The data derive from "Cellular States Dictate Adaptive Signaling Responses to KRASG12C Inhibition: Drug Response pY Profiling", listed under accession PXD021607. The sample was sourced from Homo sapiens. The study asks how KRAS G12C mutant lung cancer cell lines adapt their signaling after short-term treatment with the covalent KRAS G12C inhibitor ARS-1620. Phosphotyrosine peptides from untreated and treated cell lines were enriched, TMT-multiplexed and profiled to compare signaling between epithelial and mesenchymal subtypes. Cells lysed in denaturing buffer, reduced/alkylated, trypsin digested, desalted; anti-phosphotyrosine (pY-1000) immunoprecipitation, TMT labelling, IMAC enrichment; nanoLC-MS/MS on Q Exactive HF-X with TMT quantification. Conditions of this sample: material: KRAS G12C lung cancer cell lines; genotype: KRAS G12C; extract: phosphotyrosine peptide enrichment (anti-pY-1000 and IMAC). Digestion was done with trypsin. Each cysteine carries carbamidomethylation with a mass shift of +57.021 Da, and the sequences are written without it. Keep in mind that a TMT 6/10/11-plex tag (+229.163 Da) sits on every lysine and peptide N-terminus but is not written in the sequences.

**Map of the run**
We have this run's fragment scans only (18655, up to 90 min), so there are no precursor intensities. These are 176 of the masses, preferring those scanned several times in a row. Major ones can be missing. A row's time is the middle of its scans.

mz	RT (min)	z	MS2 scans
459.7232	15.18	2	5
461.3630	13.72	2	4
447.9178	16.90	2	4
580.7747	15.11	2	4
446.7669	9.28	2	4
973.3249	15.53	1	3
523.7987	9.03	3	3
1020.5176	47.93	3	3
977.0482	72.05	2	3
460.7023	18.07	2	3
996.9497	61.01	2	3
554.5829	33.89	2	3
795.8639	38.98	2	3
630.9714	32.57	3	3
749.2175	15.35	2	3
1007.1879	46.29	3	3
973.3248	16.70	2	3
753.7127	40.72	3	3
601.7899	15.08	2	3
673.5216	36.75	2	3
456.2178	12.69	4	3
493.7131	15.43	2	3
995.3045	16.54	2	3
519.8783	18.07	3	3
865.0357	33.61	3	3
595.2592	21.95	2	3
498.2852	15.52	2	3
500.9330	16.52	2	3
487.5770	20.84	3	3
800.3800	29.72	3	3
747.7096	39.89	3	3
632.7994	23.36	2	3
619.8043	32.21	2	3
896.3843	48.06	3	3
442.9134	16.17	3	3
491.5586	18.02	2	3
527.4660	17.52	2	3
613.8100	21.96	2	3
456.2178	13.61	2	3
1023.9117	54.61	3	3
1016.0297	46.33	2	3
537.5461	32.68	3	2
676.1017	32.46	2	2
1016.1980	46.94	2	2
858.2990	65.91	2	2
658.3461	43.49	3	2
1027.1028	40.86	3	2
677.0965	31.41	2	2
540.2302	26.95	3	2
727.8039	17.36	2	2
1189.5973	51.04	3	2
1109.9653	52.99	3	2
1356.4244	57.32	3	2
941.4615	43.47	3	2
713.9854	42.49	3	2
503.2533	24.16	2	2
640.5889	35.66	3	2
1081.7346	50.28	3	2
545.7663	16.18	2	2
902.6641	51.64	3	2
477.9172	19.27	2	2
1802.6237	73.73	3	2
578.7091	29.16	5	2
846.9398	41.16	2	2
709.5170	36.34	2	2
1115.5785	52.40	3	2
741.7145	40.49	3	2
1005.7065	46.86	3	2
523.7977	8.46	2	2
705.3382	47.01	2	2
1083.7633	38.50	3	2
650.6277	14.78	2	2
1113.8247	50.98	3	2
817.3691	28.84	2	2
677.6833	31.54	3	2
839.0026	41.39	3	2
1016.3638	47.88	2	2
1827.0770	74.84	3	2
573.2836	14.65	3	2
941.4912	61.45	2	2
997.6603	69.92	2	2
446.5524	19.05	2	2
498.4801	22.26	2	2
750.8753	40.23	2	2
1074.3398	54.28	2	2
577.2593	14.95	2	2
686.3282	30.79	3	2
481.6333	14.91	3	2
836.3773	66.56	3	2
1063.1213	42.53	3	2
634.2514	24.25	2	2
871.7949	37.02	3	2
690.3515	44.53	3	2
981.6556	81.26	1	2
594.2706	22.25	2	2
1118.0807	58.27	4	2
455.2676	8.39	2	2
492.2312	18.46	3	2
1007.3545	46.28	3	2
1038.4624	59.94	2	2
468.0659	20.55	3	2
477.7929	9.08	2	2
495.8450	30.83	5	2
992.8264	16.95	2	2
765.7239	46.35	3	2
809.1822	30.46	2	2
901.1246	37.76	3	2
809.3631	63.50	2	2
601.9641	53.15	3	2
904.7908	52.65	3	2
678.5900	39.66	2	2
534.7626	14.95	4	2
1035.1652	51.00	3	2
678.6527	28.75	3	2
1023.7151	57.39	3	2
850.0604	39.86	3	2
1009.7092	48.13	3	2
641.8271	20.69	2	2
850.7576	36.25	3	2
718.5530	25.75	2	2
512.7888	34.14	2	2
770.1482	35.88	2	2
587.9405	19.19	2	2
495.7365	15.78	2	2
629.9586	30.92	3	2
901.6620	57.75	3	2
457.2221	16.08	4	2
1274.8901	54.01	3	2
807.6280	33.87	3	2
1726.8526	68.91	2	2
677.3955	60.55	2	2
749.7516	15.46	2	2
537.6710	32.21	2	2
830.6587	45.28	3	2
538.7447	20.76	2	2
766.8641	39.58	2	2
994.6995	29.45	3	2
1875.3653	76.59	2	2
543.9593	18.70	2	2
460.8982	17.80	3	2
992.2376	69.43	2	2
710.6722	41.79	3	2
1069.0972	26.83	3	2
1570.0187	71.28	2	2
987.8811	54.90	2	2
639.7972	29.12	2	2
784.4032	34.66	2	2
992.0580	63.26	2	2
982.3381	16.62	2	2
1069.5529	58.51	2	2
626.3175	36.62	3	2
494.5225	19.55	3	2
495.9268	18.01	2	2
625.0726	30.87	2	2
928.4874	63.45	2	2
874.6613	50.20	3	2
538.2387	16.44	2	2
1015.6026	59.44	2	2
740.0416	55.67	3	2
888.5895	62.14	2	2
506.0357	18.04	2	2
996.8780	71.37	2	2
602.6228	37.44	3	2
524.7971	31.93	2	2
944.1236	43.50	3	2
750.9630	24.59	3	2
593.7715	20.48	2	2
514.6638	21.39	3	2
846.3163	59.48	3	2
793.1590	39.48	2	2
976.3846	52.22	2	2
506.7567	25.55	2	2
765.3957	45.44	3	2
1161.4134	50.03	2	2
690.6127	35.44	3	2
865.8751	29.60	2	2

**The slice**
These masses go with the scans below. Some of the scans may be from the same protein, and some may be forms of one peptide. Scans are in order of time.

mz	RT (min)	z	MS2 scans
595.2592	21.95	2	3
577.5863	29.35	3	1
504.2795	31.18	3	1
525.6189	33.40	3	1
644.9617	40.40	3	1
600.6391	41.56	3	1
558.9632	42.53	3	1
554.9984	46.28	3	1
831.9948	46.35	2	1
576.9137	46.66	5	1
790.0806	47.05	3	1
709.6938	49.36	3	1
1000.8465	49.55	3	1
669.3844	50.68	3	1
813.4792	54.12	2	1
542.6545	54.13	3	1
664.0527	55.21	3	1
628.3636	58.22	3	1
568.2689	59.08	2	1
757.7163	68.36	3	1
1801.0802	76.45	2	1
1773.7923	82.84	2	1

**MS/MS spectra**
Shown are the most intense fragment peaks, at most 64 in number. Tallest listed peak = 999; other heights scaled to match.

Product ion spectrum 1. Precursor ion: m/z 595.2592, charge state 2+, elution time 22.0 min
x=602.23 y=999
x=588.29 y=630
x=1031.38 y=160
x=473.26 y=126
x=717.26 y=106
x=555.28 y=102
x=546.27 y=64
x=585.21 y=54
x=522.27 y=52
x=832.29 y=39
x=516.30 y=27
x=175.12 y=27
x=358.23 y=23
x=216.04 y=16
What each peak is:
  175.12 y1 +R
  602.23 y4 +PSY[+79.9663]
  717.26 y5 +D
  832.29 y6 +D
  358.23 b1 +Q
  473.26 b2 +D
  588.29 b3 +D
  585.21 y4-NH3
  546.27 precursor-H3PO4++
  216.04 immonium Y(ph)
Putative peptide: QDDPSY[+79.9663]R
Probability: 0.98

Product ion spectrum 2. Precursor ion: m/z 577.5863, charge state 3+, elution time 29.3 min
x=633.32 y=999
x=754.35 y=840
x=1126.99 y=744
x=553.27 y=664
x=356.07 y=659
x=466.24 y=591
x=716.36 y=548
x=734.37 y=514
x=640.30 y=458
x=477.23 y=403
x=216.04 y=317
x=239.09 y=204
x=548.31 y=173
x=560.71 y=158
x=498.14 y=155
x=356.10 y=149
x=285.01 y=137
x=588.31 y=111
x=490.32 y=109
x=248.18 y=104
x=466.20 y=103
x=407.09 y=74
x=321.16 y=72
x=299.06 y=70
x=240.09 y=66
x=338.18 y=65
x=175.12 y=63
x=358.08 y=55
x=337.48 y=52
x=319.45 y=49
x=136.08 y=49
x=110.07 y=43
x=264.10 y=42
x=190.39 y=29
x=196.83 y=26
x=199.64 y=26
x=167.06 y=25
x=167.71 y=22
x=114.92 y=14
What each peak is:
  175.12 y1 +R
  338.18 y2 +Y
  466.24 y4 +GA
  553.27 y5 +S
  640.30 y6 +S
  754.35 y7 +N
  477.23 b2 +CS
  633.32 b4 +VG
  734.37 b5 +T
  321.16 y2-NH3
  716.36 b5-H2O
  548.31 a3
  358.08 internal-Y[+79.9663]N
  136.08 immonium Y
  216.04 immonium Y(ph)
Putative peptide: CSVGTY[+79.9663]NSSGAYR
Probability: 0.95

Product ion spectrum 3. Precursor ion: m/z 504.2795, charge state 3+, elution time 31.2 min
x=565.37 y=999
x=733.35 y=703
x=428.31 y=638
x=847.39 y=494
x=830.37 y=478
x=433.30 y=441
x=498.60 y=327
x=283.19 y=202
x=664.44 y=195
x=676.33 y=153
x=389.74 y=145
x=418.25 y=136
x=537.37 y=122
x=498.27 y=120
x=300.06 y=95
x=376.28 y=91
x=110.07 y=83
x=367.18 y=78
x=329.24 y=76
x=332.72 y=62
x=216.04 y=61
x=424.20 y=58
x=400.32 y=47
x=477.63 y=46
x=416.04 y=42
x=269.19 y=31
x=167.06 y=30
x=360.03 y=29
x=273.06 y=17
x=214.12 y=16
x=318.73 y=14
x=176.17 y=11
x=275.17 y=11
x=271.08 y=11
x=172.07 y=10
What each peak is:
  376.28 y1 +K
  433.30 y2 +G
  676.33 y3 +Y[+79.9663]
  733.35 y4 +G
  367.18 y4++
  847.39 y5 +N
  424.20 y5++
  329.24 b1 +V
  428.31 b2 +V
  565.37 b3 +H
  283.19 b3++
  664.44 b4 +V
  332.72 b4++
  389.74 b5++ +N
  418.25 b6++ +G
  830.37 y5-NH3
  400.32 a2
  537.37 a3
  498.27 precursor-H2O+++
  498.60 precursor-NH3+++
  172.07 internal-NG
  214.12 internal-VN
  110.07 immonium H
  216.04 immonium Y(ph)
Putative peptide: VVHVNGY[+79.9663]GK
Probability: 0.99

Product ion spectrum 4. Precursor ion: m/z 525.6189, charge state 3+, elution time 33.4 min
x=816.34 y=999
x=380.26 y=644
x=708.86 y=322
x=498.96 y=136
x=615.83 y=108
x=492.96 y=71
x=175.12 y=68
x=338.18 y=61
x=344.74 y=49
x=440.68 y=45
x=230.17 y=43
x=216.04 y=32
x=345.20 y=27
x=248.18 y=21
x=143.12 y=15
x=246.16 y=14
What each peak is:
  175.12 y1 +R
  344.74 y4++ +GVK
  380.26 y5++ +A
  615.83 y8++ +LY[+79.9663]D
  345.20 b1 +D
  816.34 b4 +LY[+79.9663]D
  492.96 precursor-H3PO4+++
  216.04 immonium Y(ph)
  230.17 cleaved tag
Putative peptide: DLY[+79.9663]DAGVKR
Probability: 0.90

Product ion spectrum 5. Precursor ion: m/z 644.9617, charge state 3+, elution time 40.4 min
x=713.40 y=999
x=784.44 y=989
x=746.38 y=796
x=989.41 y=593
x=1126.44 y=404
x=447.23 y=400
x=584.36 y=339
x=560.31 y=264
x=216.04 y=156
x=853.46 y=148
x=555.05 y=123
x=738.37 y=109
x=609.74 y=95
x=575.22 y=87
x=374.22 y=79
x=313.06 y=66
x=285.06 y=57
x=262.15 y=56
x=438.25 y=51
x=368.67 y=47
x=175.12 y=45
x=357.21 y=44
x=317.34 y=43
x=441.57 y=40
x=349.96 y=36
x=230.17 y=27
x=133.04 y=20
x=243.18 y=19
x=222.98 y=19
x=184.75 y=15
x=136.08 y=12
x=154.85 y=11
What each peak is:
  175.12 y1 +R
  262.15 y2 +S
  447.23 y4 +GQ
  560.31 y5 +L
  746.38 y7 +GE
  989.41 y8 +Y[+79.9663]
  575.22 y9++ +C
  374.22 b2 +SG
  584.36 b4 +PL
  713.40 b5 +E
  784.44 b6 +A
  133.04 immonium C(cam)
  136.08 immonium Y
  216.04 immonium Y(ph)
  230.17 cleaved tag
Putative peptide: SGPLEACY[+79.9663]GELGQSR
Probability: 0.99

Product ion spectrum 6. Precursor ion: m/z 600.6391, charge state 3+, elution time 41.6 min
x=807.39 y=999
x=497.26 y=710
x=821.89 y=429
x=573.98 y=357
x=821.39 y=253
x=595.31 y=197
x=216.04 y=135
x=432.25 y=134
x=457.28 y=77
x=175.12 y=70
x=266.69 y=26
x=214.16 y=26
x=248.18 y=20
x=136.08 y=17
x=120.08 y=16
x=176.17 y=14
What each peak is:
  175.12 y1 +R
  266.69 y2++ +K
  497.26 y5++ +Y[+79.9663]FA
  432.25 b2 +AM
  595.31 b3 +Y
  807.39 b5 +PD
  120.08 immonium F
  136.08 immonium Y
  216.04 immonium Y(ph)
Putative peptide: AMYPDY[+79.9663]FAKR
Probability: 0.85
Other possibilities: another sequence or form (0.15)

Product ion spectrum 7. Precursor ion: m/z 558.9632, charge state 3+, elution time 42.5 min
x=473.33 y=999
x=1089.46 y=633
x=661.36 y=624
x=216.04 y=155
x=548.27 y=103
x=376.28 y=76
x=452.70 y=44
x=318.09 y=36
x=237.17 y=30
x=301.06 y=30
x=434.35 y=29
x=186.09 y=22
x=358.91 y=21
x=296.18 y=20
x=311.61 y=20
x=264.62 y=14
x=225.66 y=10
What each peak is:
  376.28 y1 +K
  473.33 y2 +P
  237.17 y2++
  548.27 b3 +ASC
  661.36 b4 +L
  1089.46 b7 +Y[+79.9663]GQ
  186.09 internal-GQ
  301.06 internal-Y[+79.9663]G
  216.04 immonium Y(ph)
Putative peptide: ASCLY[+79.9663]GQLPK
Probability: 0.99

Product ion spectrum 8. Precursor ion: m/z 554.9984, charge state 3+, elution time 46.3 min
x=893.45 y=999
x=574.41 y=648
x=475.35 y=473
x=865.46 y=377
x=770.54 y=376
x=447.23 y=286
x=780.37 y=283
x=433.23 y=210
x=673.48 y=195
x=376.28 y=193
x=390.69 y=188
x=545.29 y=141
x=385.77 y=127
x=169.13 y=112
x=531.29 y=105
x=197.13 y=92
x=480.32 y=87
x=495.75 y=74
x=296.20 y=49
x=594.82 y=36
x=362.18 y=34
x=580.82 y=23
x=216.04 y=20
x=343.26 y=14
What each peak is:
  376.28 y1 +K
  475.35 y2 +V
  574.41 y3 +V
  673.48 y4 +V
  770.54 y5 +P
  385.77 y5++
  343.26 b1 +L
  480.32 b2 +H
  362.18 b3++ +Y[+79.9663]
  780.37 b4 +G
  390.69 b4++
  893.45 b5 +L
  447.23 b5++
  495.75 b6++ +P
  545.29 b7++ +V
  594.82 b8++ +V
  865.46 a5
  169.13 internal-PV-CO
  197.13 internal-PV
  296.20 internal-PVV
  216.04 immonium Y(ph)
Putative peptide: LHY[+79.9663]GLPVVVK
Probability: 0.99

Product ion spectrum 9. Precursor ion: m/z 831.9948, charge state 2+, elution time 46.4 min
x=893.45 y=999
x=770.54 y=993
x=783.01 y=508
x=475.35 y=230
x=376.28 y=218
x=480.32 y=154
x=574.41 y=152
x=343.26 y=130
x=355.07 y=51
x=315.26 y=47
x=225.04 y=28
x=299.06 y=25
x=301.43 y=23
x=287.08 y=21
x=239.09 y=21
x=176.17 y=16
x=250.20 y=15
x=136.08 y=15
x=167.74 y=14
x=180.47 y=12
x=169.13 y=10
Same neutral mass as scan 8, in a different charge state and at about the same time. The peaks in common include that scan's b1, b2, b5, y1, y2, y3 and y5.
What each peak is:
  376.28 y1 +K
  475.35 y2 +V
  574.41 y3 +V
  770.54 y5 +PV
  343.26 b1 +L
  480.32 b2 +H
  893.45 b5 +Y[+79.9663]GL
  315.26 a1
  783.01 precursor-H3PO4++
  136.08 immonium Y
Putative peptide: LHY[+79.9663]GLPVVVK
Probability: 0.99

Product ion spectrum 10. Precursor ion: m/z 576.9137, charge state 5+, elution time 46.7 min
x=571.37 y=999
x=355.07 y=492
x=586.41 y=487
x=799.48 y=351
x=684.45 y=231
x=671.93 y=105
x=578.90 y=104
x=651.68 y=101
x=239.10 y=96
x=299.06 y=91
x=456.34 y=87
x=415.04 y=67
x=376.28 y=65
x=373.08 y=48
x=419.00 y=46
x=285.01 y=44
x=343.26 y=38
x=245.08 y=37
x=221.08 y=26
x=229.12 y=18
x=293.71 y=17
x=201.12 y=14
What each peak is:
  376.28 y1 +K
  586.41 y3 +PI
  293.71 y3++
  578.90 y7++
  671.93 y9++ +AD
  651.68 y13+++
  343.26 b1 +L
  456.34 b2 +L
  571.37 b3 +D
  684.45 b4 +I
  799.48 b5 +D
  201.12 internal-LD-CO
  229.12 internal-LD
  245.08 internal-DE
  355.07 internal-EY[+79.9663]-H2O
  373.08 internal-EY[+79.9663]
Putative peptide: LLDIDETEY[+79.9663]HADGGKVPIK
Probability: 0.70
Other possibilities: LLDIDET[+79.9663]EYHADGGKVPIK (0.25)
Same sequence; the site is what is uncertain.

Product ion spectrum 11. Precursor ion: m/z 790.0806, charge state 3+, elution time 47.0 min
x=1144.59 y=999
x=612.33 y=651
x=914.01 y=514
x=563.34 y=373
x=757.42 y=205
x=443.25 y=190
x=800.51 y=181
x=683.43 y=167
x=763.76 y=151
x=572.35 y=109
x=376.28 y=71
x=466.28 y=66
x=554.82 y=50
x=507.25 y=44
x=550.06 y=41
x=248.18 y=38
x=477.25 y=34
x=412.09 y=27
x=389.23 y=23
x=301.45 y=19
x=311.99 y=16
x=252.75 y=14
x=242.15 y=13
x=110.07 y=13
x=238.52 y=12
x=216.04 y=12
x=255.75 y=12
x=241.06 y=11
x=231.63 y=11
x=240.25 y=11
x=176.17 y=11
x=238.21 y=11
What each peak is:
  376.28 y1 +K
  1144.59 y7
  914.01 y11++
  554.82 b6++
  612.33 b7++ +D
  443.25 b3-H3PO4
  563.34 b7-H3PO4++
  683.43 internal-PKLD
  216.04 immonium Y(ph)
Putative peptide: SGS[+79.9663]PKLDPSEVY[+79.9663]LK picked at isotope +1
Probability: 0.25
Other possibilities: S[+79.9663]GSPKLDPSEVY[+79.9663]LK picked at isotope +1 (0.05); another sequence or form (0.70)
Same sequence; the site is what is uncertain.

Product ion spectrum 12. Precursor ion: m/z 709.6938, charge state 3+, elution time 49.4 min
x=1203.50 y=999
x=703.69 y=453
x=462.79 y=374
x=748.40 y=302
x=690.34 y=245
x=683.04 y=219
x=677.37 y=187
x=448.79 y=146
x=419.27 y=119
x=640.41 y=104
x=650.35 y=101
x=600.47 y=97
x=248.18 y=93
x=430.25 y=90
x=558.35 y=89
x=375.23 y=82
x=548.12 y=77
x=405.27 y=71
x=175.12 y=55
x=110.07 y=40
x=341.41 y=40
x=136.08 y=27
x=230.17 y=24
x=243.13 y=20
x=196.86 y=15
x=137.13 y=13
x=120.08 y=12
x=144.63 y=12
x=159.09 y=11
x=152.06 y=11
What each peak is:
  175.12 y1 +R
  375.23 y3 +SI
  748.40 y6 +MLE
  1203.50 y9 +PY[+79.9663]D
  419.27 b3++ +KSY
  462.79 b4++ +S
  690.34 b7++ +PY[+79.9663]D
  703.69 precursor-H2O+++
  243.13 internal-LE
  136.08 immonium Y
  230.17 cleaved tag
Putative peptide: KSYSPY[+79.9663]DMLESIR
Probability: 0.70
Other possibilities: another sequence or form (0.30)

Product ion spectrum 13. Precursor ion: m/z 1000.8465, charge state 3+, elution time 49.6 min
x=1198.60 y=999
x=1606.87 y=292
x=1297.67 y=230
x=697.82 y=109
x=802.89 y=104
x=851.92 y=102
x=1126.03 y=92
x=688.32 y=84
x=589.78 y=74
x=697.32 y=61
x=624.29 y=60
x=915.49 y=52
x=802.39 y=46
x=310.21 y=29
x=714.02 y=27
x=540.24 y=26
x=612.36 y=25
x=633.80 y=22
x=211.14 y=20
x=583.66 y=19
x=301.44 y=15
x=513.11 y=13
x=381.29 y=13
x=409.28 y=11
What each peak is:
  915.49 y7
  1198.60 y10 +PAD
  1297.67 y11 +V
  1606.87 y14 +PLV
  612.36 b4
  540.24 b7++ +HSY[+79.9663]
  589.78 b8++ +V
  697.32 b10++ +SQ
  802.39 b12++ +PL
  851.92 b13++ +V
  624.29 b9-H2O++
  688.32 b10-H2O++
  211.14 internal-PL
  310.21 internal-PLV
  409.28 internal-PLVV
  697.82 b10++ isotope
  802.89 b12++ isotope
Putative peptide: LPGDHSY[+79.9663]VSQPLVVPADQQLEIER picked at isotope +1
Probability: 0.90

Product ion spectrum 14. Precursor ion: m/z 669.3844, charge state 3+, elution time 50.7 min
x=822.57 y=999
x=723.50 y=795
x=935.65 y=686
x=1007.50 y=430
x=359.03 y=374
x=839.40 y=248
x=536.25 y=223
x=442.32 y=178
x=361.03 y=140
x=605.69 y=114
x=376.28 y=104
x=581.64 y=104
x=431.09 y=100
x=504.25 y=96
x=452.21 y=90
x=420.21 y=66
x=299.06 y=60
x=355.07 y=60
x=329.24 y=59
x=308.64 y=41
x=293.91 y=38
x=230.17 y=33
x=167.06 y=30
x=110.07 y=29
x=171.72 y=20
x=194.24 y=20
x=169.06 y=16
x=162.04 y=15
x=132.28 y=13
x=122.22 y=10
What each peak is:
  376.28 y1 +K
  452.21 y4++ +HY[+79.9663]M[+15.9949]
  536.25 y6++ +PA
  329.24 b1 +V
  442.32 b2 +L
  723.50 b5 +PAL
  822.57 b6 +V
  935.65 b7 +I
  839.40 y4-CH4SO
  420.21 y4-CH4SO++
  1007.50 y6-CH4SO
  504.25 y6-CH4SO++
  110.07 immonium H
  230.17 cleaved tag
Putative peptide: VLPALVIPAHY[+79.9663]M[+15.9949]K
Probability: 0.98

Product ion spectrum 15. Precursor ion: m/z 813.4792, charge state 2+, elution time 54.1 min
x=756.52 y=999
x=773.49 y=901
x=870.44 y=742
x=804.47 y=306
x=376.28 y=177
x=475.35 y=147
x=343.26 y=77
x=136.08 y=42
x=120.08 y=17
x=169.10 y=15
What each peak is:
  376.28 y1 +K
  475.35 y2 +V
  756.52 y5 +PAI
  343.26 b1 +L
  870.44 b5
  804.47 precursor-H2O++
  169.10 internal-PA
  136.08 immonium Y
Putative peptide: LNY[+79.9663]GIPAIVK
Probability: 0.90

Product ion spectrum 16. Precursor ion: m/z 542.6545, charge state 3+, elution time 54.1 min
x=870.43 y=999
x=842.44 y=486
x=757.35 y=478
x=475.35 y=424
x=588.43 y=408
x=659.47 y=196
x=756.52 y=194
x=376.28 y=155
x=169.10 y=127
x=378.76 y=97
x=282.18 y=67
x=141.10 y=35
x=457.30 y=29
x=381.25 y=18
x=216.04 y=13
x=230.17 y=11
Same neutral mass as scan 15, at another charge and at about the same time. Recurring here: scan 15's b5, y1, y2 and y5.
What each peak is:
  376.28 y1 +K
  475.35 y2 +V
  588.43 y3 +I
  659.47 y4 +A
  756.52 y5 +P
  378.76 y5++
  457.30 b2 +LN
  757.35 b4 +Y[+79.9663]G
  870.43 b5 +I
  842.44 a5
  141.10 internal-PA-CO
  169.10 internal-PA
  282.18 internal-IPA
  381.25 internal-PAIV
  216.04 immonium Y(ph)
  230.17 cleaved tag
Putative peptide: LNY[+79.9663]GIPAIVK
Probability: 0.99

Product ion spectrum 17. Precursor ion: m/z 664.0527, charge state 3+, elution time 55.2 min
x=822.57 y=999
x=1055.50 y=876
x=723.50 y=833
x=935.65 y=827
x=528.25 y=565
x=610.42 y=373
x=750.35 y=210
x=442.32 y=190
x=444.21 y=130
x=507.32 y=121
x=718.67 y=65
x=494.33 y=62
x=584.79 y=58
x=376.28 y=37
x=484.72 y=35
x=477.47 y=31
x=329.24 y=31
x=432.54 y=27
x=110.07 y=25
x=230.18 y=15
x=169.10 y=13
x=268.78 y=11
Compared with scan 14, the neutral mass is about 16.00 Da lighter. The peaks in common include scan 14's b2, b5, b6, b7 and y1. Moved by the same mass, divided by the ion's charge: that scan's y4++ to 444.21, y6++ to 528.25.
What each peak is:
  376.28 y1 +K
  507.32 y2 +M
  750.35 y3 +Y[+79.9663]
  444.21 y4++ +H
  1055.50 y6 +PA
  528.25 y6++
  584.79 y7++ +I
  442.32 b2 +VL
  610.42 b4 +PA
  723.50 b5 +L
  822.57 b6 +V
  935.65 b7 +I
  169.10 internal-PA
  494.33 internal-PALVI
  110.07 immonium H
Putative peptide: VLPALVIPAHY[+79.9663]MK
Probability: 0.99

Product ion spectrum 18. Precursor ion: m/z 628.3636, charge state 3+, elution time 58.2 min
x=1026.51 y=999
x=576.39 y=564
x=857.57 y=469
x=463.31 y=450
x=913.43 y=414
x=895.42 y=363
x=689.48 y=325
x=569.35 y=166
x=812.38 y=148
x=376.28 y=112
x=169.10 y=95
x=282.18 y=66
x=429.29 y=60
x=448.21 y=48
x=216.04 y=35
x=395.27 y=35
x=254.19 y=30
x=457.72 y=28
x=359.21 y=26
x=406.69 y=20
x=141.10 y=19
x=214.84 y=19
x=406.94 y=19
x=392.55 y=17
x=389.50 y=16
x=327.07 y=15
What each peak is:
  376.28 y1 +K
  463.31 y2 +S
  576.39 y3 +I
  689.48 y4 +I
  857.57 y6 +PA
  429.29 y6++
  359.21 b1 +E
  569.35 b3 +PI
  812.38 b4 +Y[+79.9663]
  913.43 b5 +T
  1026.51 b6 +L
  895.42 b5-H2O
  141.10 internal-PA-CO
  169.10 internal-PA
  282.18 internal-LPA
  395.27 internal-LPAI
  216.04 immonium Y(ph)
Putative peptide: EPIY[+79.9663]TLPAIISK
Probability: 0.99

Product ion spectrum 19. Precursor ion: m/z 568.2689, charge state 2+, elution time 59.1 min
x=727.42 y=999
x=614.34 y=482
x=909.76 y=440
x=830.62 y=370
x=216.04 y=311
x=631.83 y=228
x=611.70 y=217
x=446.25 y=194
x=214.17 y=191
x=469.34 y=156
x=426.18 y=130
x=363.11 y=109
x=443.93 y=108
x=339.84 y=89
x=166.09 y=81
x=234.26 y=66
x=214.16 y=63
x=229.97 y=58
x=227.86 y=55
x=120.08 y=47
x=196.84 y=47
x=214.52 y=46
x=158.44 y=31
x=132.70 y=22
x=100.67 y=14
What each peak is:
  166.09 y1 +F
  446.25 b2 +SE
  614.34 b4 +PA
  727.42 b5 +L
  120.08 immonium F
  216.04 immonium Y(ph)
Putative peptide: SEPALY[+79.9663]F
Probability: 0.95

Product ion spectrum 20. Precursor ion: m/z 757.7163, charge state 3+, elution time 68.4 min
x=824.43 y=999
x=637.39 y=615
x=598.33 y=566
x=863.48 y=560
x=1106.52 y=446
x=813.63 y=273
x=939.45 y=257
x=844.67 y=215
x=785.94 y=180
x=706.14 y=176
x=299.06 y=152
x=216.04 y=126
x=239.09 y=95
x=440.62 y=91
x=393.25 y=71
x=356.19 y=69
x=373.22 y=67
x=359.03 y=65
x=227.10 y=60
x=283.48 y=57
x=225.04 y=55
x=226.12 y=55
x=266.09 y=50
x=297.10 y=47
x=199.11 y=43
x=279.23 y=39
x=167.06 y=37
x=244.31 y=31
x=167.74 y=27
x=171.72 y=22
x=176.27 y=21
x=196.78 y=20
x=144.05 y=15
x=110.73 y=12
What each peak is:
  373.22 y3 +PTR
  598.33 y5 +PQ
  824.43 y7 +PE
  939.45 y8 +D
  637.39 b3 +FLF
  863.48 b5 +PE
  1106.52 b6 +Y[+79.9663]
  356.19 y3-NH3
  199.11 internal-PT
  226.12 internal-PQ
  227.10 internal-PE
  216.04 immonium Y(ph)
Putative peptide: FLFPEY[+79.9663]ILDPEPQPTR
Probability: 0.90

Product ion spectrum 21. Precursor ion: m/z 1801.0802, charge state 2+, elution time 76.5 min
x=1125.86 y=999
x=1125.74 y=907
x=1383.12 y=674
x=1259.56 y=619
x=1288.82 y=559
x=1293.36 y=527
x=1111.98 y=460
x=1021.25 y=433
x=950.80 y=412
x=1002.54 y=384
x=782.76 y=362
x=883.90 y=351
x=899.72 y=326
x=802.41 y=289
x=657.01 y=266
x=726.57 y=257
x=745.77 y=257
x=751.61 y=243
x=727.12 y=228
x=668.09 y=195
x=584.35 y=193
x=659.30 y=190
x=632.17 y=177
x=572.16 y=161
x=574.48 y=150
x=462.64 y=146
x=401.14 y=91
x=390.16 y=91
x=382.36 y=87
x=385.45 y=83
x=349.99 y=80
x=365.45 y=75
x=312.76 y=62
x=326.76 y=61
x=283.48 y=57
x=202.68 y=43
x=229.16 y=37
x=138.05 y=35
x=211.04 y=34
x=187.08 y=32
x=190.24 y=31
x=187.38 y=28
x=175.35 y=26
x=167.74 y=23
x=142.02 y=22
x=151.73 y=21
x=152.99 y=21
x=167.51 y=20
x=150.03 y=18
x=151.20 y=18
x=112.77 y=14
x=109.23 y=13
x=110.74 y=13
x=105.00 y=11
What each peak is: none made
Putative peptide: no peptide assigned

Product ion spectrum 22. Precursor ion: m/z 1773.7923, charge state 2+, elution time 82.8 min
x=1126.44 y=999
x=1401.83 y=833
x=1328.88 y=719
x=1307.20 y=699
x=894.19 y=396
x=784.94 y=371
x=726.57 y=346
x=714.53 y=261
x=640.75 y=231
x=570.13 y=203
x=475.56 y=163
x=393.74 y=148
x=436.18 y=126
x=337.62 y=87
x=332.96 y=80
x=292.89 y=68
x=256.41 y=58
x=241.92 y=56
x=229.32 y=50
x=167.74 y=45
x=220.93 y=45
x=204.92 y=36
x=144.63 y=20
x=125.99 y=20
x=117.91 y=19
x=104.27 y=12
What each peak is: none made
Putative peptide: no peptide assigned

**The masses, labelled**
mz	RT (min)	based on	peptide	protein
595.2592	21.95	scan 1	QDDPSY[+79.9663]R	CTNNB1
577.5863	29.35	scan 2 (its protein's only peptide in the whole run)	CSVGTY[+79.9663]NSSGAYR	MYO10 (rests on one peptide)
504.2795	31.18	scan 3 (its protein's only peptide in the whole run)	VVHVNGY[+79.9663]GK	DLD (rests on one peptide)
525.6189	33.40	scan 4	DLY[+79.9663]DAGVKR	ANXA2 (or a close relative)
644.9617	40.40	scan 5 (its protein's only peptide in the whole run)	SGPLEACY[+79.9663]GELGQSR	MTMR10 (rests on one peptide)
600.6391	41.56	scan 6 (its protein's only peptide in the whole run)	AMYPDY[+79.9663]FAKR	NDUFB9 (rests on one peptide)
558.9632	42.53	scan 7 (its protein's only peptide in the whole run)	ASCLY[+79.9663]GQLPK	GSTP1 (rests on one peptide)
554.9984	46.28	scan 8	LHY[+79.9663]GLPVVVK	CTNNB1
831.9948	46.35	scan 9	LHY[+79.9663]GLPVVVK	CTNNB1
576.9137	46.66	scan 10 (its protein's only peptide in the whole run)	LLDIDETEY[+79.9663]HADGGKVPIK (site uncertain)	ERBB2 (rests on one peptide)
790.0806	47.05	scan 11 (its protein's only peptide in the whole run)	SGS[+79.9663]PKLDPSEVY[+79.9663]LK picked at isotope +1 (only a guess)	MAGI3, if the peptide is right (rests on one peptide)
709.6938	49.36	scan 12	KSYSPY[+79.9663]DMLESIR (uncertain)	ANXA2 (or a close relative), if the peptide is right
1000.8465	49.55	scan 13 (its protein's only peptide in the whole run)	LPGDHSY[+79.9663]VSQPLVVPADQQLEIER picked at isotope +1	FAM171A1 (rests on one peptide)
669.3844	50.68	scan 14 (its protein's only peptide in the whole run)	VLPALVIPAHY[+79.9663]M[+15.9949]K	FAM171A1 (rests on one peptide)
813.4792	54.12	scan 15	LNY[+79.9663]GIPAIVK	JUP
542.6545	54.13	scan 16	LNY[+79.9663]GIPAIVK	JUP
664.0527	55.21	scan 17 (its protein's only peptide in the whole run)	VLPALVIPAHY[+79.9663]MK	FAM171A1 (rests on one peptide)
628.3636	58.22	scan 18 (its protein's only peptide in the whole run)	EPIY[+79.9663]TLPAIISK	ARHGAP42 (rests on one peptide)
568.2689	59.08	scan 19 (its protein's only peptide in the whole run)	SEPALY[+79.9663]F	TPRN (rests on one peptide)
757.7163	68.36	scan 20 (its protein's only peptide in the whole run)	FLFPEY[+79.9663]ILDPEPQPTR	NOA1 (rests on one peptide)
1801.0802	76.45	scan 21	unknown	-
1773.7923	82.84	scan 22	unknown	-

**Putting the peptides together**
- Scans 1, 8 and 9: 2 peptides of Catenin beta-1 (CTNNB1, P35222). These scans cover residues 487-496 and 711-717 of its 781 residues.
- Scans 13, 14 and 17: 2 peptides of Protein FAM171A1 (FAM171A1, Q5VUB5). These scans cover residues 577-613 of its 890 residues.